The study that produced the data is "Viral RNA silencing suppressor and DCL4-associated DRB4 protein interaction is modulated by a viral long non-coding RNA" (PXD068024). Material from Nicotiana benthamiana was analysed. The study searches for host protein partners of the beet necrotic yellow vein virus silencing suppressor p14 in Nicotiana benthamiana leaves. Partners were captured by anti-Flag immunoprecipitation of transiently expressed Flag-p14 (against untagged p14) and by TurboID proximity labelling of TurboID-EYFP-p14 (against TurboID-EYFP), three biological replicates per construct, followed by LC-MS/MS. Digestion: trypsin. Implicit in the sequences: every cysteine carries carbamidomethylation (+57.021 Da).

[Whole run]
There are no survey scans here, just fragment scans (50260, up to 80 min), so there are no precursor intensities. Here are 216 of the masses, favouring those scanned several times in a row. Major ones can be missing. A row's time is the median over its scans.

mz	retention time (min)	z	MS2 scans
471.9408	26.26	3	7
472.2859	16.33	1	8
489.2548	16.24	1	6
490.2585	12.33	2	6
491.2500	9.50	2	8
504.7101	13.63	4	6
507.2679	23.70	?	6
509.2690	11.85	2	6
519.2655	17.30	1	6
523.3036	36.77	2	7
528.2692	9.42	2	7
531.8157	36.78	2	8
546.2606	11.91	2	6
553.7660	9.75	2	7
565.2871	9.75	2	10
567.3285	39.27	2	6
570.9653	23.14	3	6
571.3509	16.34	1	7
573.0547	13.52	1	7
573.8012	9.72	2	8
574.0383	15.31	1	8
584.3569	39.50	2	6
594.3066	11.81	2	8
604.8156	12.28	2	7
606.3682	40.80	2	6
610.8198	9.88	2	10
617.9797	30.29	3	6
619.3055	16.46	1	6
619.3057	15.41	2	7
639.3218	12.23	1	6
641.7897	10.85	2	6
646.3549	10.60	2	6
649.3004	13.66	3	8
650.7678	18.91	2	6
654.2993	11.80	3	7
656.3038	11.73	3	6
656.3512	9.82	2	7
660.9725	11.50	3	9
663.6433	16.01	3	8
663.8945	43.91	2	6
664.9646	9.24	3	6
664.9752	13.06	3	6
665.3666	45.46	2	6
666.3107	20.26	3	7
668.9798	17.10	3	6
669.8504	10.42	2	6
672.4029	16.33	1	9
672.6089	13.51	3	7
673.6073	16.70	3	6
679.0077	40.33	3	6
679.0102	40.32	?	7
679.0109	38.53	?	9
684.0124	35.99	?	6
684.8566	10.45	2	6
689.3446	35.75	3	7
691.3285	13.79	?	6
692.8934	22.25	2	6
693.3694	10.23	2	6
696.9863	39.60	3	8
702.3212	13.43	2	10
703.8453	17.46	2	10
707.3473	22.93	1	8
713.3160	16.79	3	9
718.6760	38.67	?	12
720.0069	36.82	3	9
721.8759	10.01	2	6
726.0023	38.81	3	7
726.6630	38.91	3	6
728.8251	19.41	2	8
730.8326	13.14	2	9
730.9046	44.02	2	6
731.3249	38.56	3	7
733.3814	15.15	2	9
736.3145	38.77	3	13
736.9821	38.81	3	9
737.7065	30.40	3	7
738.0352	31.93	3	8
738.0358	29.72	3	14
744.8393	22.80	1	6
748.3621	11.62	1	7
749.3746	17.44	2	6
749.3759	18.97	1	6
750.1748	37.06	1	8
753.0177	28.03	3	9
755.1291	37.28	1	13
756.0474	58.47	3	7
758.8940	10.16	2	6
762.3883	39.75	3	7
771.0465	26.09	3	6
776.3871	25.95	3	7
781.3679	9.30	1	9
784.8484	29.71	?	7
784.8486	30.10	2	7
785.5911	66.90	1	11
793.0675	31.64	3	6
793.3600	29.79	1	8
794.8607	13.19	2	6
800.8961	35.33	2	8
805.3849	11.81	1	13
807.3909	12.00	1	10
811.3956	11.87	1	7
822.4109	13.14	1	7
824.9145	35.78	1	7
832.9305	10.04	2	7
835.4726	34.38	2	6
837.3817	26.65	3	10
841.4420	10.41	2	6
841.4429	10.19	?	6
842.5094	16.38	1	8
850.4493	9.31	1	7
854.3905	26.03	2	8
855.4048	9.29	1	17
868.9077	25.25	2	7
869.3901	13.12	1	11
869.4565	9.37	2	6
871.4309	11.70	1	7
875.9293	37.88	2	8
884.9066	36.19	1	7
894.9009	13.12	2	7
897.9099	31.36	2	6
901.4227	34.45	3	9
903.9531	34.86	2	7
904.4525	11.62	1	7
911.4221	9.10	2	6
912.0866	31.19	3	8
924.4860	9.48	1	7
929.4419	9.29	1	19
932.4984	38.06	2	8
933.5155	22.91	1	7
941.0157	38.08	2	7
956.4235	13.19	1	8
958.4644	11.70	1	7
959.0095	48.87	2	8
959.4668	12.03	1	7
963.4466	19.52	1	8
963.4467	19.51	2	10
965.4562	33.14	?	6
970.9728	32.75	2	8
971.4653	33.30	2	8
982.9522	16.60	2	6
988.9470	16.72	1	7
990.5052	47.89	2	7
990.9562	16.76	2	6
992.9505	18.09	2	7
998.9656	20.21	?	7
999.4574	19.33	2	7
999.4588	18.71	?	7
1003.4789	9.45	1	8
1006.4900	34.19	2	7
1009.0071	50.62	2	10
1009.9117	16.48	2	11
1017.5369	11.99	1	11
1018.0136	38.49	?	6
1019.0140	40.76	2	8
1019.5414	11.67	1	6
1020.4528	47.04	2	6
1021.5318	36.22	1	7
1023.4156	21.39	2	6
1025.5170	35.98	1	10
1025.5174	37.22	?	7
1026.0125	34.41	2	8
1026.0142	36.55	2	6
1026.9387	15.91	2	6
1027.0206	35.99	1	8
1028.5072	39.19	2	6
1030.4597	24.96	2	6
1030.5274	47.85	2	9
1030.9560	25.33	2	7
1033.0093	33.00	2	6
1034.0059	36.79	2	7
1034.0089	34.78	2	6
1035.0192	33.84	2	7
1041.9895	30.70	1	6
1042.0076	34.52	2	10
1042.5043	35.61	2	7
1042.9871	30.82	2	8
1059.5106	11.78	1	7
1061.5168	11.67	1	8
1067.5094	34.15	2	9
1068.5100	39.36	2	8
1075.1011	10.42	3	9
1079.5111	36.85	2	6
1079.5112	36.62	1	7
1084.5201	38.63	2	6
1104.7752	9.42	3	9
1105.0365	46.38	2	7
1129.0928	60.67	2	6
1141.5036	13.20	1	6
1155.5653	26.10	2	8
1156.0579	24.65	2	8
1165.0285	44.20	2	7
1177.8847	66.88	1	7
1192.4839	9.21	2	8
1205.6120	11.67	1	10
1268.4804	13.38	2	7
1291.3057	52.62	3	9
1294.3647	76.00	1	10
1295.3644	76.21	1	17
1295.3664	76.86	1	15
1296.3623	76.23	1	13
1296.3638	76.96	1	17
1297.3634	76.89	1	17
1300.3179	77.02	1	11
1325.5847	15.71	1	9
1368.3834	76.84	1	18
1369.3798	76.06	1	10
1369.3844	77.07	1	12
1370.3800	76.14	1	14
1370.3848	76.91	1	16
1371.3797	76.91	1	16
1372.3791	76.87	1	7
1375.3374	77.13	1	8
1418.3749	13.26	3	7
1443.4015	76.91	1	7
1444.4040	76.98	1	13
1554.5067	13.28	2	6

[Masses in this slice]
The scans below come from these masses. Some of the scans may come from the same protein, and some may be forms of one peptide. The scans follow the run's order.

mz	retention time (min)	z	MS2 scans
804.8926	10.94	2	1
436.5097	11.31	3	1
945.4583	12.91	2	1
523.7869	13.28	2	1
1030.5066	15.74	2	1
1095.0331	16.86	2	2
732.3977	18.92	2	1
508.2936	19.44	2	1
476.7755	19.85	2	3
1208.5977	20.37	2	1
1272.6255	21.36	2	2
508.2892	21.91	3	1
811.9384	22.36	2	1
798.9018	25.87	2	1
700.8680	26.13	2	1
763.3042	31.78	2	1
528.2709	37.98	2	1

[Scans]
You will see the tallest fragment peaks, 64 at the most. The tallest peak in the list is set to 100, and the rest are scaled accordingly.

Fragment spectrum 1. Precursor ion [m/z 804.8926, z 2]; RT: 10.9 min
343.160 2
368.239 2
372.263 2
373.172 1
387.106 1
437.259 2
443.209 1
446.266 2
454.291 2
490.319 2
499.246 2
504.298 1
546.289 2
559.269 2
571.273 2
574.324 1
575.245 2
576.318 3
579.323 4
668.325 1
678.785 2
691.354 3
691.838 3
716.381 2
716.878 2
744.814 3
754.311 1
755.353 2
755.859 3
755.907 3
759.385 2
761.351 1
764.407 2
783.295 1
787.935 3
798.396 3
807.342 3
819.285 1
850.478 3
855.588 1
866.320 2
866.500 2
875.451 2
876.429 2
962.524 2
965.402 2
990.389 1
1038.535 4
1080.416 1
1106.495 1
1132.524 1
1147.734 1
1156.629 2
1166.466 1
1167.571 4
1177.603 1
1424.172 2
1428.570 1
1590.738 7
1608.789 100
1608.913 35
Fragment matches: 446.266 = y4, 875.451 = y8, 1038.535 = y9, 1167.571 = y10, 755.353 = y13++, 343.160 = b3, 571.273 = b5, 1106.495 = b9, 1608.789 = precursor, 755.859 = y13++ M+1
Assignment: VENVEYDKEGSALR
Posterior probability: 0.90
Other contenders: none in contention

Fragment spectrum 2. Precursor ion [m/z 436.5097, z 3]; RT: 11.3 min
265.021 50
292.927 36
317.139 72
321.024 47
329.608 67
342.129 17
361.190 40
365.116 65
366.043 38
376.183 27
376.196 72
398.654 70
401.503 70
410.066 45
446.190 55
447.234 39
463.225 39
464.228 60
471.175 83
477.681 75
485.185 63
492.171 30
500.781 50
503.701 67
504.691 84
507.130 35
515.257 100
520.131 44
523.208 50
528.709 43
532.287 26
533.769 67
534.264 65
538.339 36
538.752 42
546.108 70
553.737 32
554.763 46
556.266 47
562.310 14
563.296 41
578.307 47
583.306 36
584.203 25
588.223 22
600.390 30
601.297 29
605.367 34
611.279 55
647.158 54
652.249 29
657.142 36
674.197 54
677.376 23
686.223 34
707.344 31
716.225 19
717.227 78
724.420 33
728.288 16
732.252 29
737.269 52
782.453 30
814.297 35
Fragment matches: none made
Assignment: unassigned

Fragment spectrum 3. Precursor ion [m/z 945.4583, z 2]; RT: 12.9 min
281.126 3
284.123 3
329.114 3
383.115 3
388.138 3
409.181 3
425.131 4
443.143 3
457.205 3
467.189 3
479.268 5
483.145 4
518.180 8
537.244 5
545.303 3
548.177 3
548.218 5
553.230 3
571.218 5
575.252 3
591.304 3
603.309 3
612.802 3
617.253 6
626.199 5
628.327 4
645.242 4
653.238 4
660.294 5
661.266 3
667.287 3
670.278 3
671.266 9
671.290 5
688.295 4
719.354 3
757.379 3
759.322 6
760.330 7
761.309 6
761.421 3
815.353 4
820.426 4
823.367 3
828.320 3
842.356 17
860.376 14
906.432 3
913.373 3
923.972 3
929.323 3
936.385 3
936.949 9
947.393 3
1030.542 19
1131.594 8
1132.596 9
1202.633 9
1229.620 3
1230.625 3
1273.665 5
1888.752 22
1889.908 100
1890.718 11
Fragment matches: 591.304 = y5, 719.354 = y6, 1030.542 = y9, 1131.594 = y10, 1202.633 = y11, 1273.665 = y12, 617.253 = b7, 688.295 = b8, 759.322 = b9, 860.376 = b10, 628.327 = y12-H2O++, 670.278 = b8-H2O, 671.266 = b8-NH3, 842.356 = b10-H2O, 660.294 = a8, 936.949 = precursor-NH3++, 1889.908 = precursor, 1132.596 = y10 M+1
Assignment: VGGSSNDAATPITQSEEVK
Posterior probability: 0.90
Other contenders: none in contention

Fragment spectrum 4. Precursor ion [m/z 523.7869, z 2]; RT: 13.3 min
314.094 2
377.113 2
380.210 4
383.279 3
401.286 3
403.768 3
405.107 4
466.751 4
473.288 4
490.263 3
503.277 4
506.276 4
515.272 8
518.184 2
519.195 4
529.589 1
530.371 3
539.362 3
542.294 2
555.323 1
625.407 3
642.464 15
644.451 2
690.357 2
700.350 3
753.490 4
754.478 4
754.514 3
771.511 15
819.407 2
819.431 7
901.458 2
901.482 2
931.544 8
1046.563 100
Fragment matches: 642.464 = y5, 771.511 = y6, 931.544 = y7, 405.107 = b3, 518.184 = b4, 753.490 = y6-H2O, 754.478 = y6-NH3, 377.113 = a3, 515.272 = precursor-NH3++, 1046.563 = precursor, 383.279 = internal-LIR
Assignment: DCEILIRK
Posterior probability: 0.99
Other contenders: none in contention

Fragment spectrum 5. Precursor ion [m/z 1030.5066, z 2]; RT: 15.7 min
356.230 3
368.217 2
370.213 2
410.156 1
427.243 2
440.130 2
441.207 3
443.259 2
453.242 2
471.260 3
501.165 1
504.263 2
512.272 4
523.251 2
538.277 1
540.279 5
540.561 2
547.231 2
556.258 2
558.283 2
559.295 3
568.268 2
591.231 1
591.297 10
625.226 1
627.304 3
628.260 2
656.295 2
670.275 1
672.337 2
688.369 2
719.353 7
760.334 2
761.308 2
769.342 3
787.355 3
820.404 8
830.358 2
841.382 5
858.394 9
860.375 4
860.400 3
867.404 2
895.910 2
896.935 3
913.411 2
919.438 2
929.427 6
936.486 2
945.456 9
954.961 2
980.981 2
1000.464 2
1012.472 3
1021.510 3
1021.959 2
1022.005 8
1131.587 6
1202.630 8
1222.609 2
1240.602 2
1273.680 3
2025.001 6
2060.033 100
Against scan 3, the neutral mass is about 170.10 Da heavier. The peaks in common include scan 3's y5, y6, y10, y11 and y12. Moved by the same mass: scan 3's b7 to 787.355 (b9 here), b8 to 858.394 (b10 here), b9 to 929.427 (b11 here).
Fragment matches: 504.263 = y4, 591.297 = y5, 719.353 = y6, 820.404 = y7, 1131.587 = y10, 1202.630 = y11, 1273.680 = y12, 867.404 = y17++, 895.910 = y18++, 945.456 = y19++, 980.981 = y20++, 471.260 = b6, 558.283 = b7, 672.337 = b8, 787.355 = b9, 858.394 = b10, 929.427 = b11, 1240.602 = b14, 453.242 = b6-H2O, 540.279 = b7-H2O, 769.342 = b9-H2O, 841.382 = b10-NH3, 1012.472 = b12-H2O, 1222.609 = b14-H2O, 443.259 = a6, 1021.510 = precursor-H2O++, 1022.005 = precursor-NH3++
Assignment: VAVGGSSNDAATPITQSEEVK
Posterior probability: 0.99
Other contenders: none in contention

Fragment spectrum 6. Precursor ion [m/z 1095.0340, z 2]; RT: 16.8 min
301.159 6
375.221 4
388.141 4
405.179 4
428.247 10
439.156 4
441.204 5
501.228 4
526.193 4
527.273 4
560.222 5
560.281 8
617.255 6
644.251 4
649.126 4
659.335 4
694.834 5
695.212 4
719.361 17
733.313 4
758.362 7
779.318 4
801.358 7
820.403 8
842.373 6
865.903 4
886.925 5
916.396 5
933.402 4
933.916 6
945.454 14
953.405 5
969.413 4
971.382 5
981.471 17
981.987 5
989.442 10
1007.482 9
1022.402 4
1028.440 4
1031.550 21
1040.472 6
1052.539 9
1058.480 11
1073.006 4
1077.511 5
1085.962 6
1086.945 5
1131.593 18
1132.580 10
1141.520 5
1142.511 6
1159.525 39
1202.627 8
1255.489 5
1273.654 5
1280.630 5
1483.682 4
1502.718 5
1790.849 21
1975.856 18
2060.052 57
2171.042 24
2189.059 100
Against scan 5, the neutral mass is about 129.05 Da heavier. Shared peaks include scan 5's y6, y7, y10, y11, y12 and y19++. Shifted by that mass: scan 5's b9 to 916.396 (b10 here), b11 to 1058.480 (b12 here).
Fragment matches: 375.221 = y3, 719.361 = y6, 820.403 = y7, 1131.593 = y10, 1202.627 = y11, 1273.654 = y12, 1502.718 = y14, 1790.849 = y18, 945.454 = y19++, 2060.052 = y21, 801.358 = b9, 916.396 = b10, 1058.480 = b12, 1159.525 = b13, 886.925 = y18-H2O++, 969.413 = b11-H2O, 1040.472 = b12-H2O, 1141.520 = b13-H2O, 1142.511 = b13-NH3, 2189.059 = precursor
Assignment: EVAVGGSSNDAATPITQSEEVK
Posterior probability: 0.99
Other contenders: none in contention

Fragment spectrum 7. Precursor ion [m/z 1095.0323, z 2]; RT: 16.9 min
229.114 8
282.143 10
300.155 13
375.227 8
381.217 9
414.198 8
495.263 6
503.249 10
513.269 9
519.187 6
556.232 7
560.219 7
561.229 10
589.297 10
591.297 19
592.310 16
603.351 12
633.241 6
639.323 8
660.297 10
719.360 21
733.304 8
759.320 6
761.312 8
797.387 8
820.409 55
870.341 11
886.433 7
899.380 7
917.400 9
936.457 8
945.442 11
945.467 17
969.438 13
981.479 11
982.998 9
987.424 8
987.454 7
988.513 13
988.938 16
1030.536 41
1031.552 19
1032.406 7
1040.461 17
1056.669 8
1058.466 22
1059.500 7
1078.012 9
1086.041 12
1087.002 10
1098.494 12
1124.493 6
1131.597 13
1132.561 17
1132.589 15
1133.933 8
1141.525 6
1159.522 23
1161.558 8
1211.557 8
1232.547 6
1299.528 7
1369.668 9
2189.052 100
Same precursor as scan 6 and at about the same time. The peaks in common include scan 6's b12, b13, y3, y6, y7, y10 and y19++.
Fragment matches: 375.227 = y3, 591.297 = y5, 719.360 = y6, 820.409 = y7, 1030.536 = y9, 1131.597 = y10, 945.467 = y19++, 229.114 = b2, 300.155 = b3, 513.269 = b6, 987.424 = b11, 1058.466 = b12, 1159.522 = b13, 1369.668 = b15, 936.457 = y19-H2O++, 282.143 = b3-H2O, 381.217 = b4-H2O, 495.263 = b6-H2O, 899.380 = b10-NH3, 969.438 = b11-H2O, 1040.461 = b12-H2O, 1141.525 = b13-H2O, 1086.041 = precursor-H2O++, 2189.052 = precursor
Assignment: EVAVGGSSNDAATPITQSEEVK
Posterior probability: 0.90
Other contenders: none in contention

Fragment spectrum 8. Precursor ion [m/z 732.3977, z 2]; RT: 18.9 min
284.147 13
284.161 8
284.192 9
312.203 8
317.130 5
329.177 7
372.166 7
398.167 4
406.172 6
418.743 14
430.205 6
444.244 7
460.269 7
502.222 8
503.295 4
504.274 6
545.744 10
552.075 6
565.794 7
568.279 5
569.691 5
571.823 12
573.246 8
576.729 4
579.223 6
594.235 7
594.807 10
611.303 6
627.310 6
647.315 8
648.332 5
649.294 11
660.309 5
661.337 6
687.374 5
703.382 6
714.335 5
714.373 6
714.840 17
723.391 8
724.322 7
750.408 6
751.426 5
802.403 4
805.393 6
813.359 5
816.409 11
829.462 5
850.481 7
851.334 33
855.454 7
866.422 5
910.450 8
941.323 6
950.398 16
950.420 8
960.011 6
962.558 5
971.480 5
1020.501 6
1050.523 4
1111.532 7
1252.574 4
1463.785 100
Fragment matches: 504.274 = y6, 750.408 = y8, 962.558 = y10, 502.222 = b5, 714.373 = b7, 723.391 = precursor-H2O++
Assignment: SKDGNLVFVAGATGK
Posterior probability: 0.60
Other contenders: none in contention

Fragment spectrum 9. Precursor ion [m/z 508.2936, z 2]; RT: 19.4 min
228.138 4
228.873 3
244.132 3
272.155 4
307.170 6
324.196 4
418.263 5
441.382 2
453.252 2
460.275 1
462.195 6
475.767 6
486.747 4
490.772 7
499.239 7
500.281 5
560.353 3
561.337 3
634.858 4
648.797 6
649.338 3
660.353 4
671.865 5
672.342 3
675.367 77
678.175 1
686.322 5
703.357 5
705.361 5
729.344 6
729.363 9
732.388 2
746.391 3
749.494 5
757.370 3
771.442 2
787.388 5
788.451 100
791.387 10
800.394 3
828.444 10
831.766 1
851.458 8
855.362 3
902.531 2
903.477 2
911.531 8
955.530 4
Fragment matches: none made
Assignment: no peptide assigned

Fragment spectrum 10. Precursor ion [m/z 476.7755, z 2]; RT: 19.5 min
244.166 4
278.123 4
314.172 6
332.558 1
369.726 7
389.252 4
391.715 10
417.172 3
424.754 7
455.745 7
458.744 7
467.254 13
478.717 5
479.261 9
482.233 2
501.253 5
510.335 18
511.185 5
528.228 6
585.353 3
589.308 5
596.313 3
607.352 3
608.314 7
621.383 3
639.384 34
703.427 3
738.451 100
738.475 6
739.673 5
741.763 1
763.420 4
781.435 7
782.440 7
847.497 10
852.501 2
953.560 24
Fragment matches: 510.335 = y4, 639.384 = y5, 738.451 = y6, 369.726 = y6++, 314.172 = b3, 621.383 = y5-H2O, 479.261 = internal-VELH
Assignment: DVVELHLK
Posterior probability: 0.90
Other contenders: none in contention

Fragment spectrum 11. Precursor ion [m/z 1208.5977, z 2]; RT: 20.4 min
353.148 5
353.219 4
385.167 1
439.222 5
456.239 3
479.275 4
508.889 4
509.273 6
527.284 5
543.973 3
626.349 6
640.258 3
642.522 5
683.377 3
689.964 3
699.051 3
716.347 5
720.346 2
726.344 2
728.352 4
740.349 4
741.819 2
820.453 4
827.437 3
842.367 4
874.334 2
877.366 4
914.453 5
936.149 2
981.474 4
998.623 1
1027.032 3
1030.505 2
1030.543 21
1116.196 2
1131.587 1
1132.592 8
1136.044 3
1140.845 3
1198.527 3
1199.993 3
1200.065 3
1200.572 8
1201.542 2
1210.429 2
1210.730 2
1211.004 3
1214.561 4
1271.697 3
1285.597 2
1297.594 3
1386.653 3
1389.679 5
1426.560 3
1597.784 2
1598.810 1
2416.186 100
Against scan 6, the neutral mass is about 227.13 Da heavier. The peaks in common include scan 6's y10. Shifted by that mass: scan 6's b12 to 1285.597 (b14 here), b13 to 1386.653 (b15 here).
Fragment matches: 1030.543 = y9, 1131.587 = y10, 1030.505 = y21++, 456.239 = b4, 527.284 = b5, 626.349 = b6, 683.377 = b7, 827.437 = b9, 914.453 = b10, 1214.561 = b13, 1285.597 = b14, 1386.653 = b15, 439.222 = b4-NH3, 509.273 = b5-H2O, 1200.065 = precursor-NH3++, 2416.186 = precursor
Assignment: LNEVAVGGSSNDAATPITQSEEVK
Posterior probability: 0.90
Other contenders: none in contention

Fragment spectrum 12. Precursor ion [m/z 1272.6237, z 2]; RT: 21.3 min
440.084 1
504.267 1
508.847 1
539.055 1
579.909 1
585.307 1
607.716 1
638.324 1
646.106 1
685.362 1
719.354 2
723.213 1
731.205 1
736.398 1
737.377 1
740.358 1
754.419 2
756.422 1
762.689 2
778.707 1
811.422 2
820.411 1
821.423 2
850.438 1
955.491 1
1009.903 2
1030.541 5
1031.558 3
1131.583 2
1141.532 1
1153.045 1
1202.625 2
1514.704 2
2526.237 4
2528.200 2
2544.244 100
Relative to scan 11, the neutral mass is about 128.05 Da heavier. Recurring here: that scan's y9 and y10. Shifted by that mass: that scan's b6 to 754.419 (b7 here), b7 to 811.422 (b8 here), b9 to 955.491 (b10 here), b15 to 1514.704 (b16 here).
Fragment matches: 504.267 = y4, 719.354 = y6, 820.411 = y7, 1030.541 = y9, 1131.583 = y10, 1202.625 = y11, 754.419 = b7, 811.422 = b8, 955.491 = b10, 1514.704 = b16, 638.324 = b6-NH3, 736.398 = b7-H2O, 737.377 = b7-NH3, 850.438 = b9-H2O, 2544.244 = precursor
Assignment: QLNEVAVGGSSNDAATPITQSEEVK
Posterior probability: 0.90
Other contenders: none in contention

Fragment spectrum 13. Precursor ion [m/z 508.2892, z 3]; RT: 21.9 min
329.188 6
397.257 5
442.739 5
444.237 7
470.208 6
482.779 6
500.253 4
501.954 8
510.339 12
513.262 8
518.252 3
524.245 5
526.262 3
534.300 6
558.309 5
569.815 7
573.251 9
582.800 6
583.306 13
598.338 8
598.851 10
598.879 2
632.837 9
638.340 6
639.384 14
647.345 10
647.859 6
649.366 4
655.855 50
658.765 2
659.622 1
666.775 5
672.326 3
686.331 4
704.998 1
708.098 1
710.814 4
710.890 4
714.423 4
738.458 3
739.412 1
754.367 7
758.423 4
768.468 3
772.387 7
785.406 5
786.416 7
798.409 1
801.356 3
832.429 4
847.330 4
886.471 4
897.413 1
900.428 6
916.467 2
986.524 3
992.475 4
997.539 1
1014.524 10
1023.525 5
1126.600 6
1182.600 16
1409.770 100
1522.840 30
Compared with scan 10, this peptide measures about 570.31 Da heavier. The peaks in common include that scan's y4, y5 and y6.
Fragment matches: 397.257 = y3, 510.339 = y4, 639.384 = y5, 738.458 = y6, 598.338 = y10++, 655.855 = y11++, 1409.770 = y12, 785.406 = b7, 442.739 = b8++, 1126.600 = b10, 647.345 = y11-NH3++
Assignment: LVDSRDVVELHLK
Posterior probability: 0.99
Other contenders: none in contention

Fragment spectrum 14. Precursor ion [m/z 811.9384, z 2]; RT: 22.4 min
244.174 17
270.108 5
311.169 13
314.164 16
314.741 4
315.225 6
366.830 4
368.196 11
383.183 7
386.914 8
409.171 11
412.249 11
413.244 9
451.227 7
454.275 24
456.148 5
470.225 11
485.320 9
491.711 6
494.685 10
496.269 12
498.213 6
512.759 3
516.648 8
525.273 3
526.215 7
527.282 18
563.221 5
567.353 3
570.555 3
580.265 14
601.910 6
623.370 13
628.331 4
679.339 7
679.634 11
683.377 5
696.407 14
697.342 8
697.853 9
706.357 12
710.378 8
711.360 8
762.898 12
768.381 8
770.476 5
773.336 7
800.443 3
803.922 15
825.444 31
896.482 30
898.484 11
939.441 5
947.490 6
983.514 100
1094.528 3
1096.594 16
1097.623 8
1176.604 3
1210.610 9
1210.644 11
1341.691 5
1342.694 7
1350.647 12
Fragment matches: 454.275 = y4, 567.353 = y5, 696.407 = y6, 825.444 = y7, 896.482 = y8, 983.514 = y9, 1096.594 = y10, 1210.644 = y11, 413.244 = b4, 527.282 = b5, 697.342 = y13-NH3++, 710.378 = b7-NH3
Assignment: VIAENLSAEEIHGLK
Posterior probability: 0.99
Other contenders: none in contention

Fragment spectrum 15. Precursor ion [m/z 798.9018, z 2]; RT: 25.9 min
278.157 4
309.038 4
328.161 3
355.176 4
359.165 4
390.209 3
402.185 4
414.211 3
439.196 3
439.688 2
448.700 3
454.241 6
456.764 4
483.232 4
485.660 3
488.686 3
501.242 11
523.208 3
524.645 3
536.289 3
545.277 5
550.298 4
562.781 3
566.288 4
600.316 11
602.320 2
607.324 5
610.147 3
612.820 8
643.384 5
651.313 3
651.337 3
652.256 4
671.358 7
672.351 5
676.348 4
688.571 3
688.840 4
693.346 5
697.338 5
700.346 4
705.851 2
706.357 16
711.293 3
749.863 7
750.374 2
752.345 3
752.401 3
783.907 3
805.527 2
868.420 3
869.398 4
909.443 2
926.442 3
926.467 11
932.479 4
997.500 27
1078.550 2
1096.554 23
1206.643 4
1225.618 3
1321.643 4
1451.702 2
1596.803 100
Fragment matches: 926.467 = y7, 997.500 = y8, 1096.554 = y9, 612.820 = y10++, 705.851 = y11++, 501.242 = b4, 600.316 = b5, 671.358 = b6, 1206.643 = b10, 1321.643 = b11, 909.443 = y7-NH3, 1078.550 = y9-H2O, 697.338 = y11-NH3++, 355.176 = b3-H2O, 483.232 = b4-H2O, 1596.803 = precursor, 414.211 = internal-WQV, 536.289 = internal-KPFY
Assignment: VSWQVAKPFYDEK
Posterior probability: 0.99
Other contenders: none in contention

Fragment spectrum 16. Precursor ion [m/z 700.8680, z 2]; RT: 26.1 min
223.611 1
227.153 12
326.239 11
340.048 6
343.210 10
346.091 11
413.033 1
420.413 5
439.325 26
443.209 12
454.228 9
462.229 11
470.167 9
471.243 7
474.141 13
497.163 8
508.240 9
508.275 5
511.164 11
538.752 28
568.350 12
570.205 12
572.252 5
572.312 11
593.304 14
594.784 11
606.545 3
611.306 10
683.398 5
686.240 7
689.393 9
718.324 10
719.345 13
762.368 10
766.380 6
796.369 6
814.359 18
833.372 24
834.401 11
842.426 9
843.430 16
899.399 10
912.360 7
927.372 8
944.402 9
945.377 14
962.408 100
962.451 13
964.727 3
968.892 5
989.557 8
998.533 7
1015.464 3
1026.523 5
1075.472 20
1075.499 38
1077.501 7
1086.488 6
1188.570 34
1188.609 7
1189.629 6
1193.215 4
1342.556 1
Fragment matches: 718.324 = y6, 833.372 = y7, 962.408 = y8, 1075.499 = y9, 1188.570 = y10, 594.784 = y10++, 326.239 = b3, 439.325 = b4, 683.398 = b6, 1026.523 = b9, 944.402 = y8-H2O, 945.377 = y8-NH3, 998.533 = a9, 471.243 = internal-LIED
Assignment: LVLIEDDDLNNK
Posterior probability: 0.99
Other contenders: none in contention

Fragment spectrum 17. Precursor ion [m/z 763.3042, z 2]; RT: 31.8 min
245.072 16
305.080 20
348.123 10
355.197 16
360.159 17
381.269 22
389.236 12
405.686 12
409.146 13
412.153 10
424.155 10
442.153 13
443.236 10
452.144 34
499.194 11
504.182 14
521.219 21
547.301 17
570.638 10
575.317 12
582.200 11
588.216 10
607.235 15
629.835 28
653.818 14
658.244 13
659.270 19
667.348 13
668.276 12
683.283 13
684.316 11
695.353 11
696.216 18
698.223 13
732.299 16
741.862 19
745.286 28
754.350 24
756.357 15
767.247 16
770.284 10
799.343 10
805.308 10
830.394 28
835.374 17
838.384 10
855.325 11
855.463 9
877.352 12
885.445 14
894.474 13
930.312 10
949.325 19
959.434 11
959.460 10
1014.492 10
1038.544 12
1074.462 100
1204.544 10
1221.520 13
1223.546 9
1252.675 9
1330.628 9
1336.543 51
Fragment matches: 389.236 = y3, 830.394 = y6, 959.434 = y7, 1074.462 = y8, 1221.520 = y9, 1336.543 = y10, 305.080 = b2, 452.144 = b3, 696.216 = b5, 424.155 = a3, 521.219 = internal-DYLE
Assignment: [+42.0106]-M[+15.9949]DFDEYDYLEK
Posterior probability: 0.99
Other contenders: none in contention

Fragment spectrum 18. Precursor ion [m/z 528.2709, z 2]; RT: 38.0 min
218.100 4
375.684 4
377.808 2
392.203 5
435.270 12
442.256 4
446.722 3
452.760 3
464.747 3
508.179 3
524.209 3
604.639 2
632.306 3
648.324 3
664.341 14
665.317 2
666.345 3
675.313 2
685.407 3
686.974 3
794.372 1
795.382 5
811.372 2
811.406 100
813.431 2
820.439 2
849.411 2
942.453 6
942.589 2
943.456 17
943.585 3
Fragment matches: 435.270 = y3, 664.341 = y5, 811.406 = y6, 942.453 = y7, 392.203 = b3, 794.372 = y6-NH3
Assignment: LMFNDFIR
Posterior probability: 0.99
Other contenders: none in contention

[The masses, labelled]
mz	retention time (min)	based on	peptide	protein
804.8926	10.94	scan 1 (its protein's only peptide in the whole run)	VENVEYDKEGSALR	Protein pelota homolog (A0A1U7XU27) (rests on one peptide)
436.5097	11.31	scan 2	unknown	-
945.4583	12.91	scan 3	VGGSSNDAATPITQSEEVK	Biotin carboxyl carrier protein of acetyl-CoA carboxylase (A0A1U7UYW6)
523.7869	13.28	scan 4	DCEILIRK	Biotin carboxyl carrier protein of acetyl-CoA carboxylase (A0A1U7UYW6)
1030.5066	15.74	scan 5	VAVGGSSNDAATPITQSEEVK	Biotin carboxyl carrier protein of acetyl-CoA carboxylase (A0A1U7UYW6)
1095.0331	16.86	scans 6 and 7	EVAVGGSSNDAATPITQSEEVK	Biotin carboxyl carrier protein of acetyl-CoA carboxylase (A0A1U7UYW6)
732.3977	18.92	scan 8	SKDGNLVFVAGATGK (uncertain)	Protein TIC 62, chloroplastic isoform X1 (A0A1U7YQE6), if the peptide is right
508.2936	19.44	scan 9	unknown	-
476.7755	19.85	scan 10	DVVELHLK	Biotin carboxyl carrier protein of acetyl-CoA carboxylase (A0A1U7UYW6)
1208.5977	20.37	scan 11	LNEVAVGGSSNDAATPITQSEEVK	Biotin carboxyl carrier protein of acetyl-CoA carboxylase (A0A1U7UYW6)
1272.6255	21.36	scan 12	QLNEVAVGGSSNDAATPITQSEEVK	Biotin carboxyl carrier protein of acetyl-CoA carboxylase (A0A1U7UYW6)
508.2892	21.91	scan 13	LVDSRDVVELHLK	Biotin carboxyl carrier protein of acetyl-CoA carboxylase (A0A1U7UYW6)
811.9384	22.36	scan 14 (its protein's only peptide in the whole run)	VIAENLSAEEIHGLK	non-specific serine/threonine protein kinase (A0A1U7Y9E9) (rests on one peptide)
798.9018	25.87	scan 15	VSWQVAKPFYDEK	Hydroxymethylglutaryl-CoA synthase (W8SI68)
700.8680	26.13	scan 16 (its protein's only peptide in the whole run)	LVLIEDDDLNNK	Probable acyl-activating enzyme 6 (A0A1U7XST5) (rests on one peptide)
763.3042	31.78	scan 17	[+42.0106]-M[+15.9949]DFDEYDYLEK	RNA-binding protein 39 (A0A1U7W8I2)
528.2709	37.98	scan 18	LMFNDFIR	Hydroxymethylglutaryl-CoA synthase (W8SI68)

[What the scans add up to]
- Scans 3, 4, 5, 6, 7, 10, 11, 12 and 13: 8 peptides of Biotin carboxyl carrier protein of acetyl-CoA carboxylase (LOC104211915, A0A1U7UYW6, Nicotiana sylvestris). These scans cover residues 74-98, 127-139 and 142-149 of its 289 residues.
- Scans 15 and 18: 2 peptides of Hydroxymethylglutaryl-CoA synthase (LOC107796407, W8SI68, Nicotiana tabacum). These scans cover residues 264-271 and 304-316 of its 462 residues.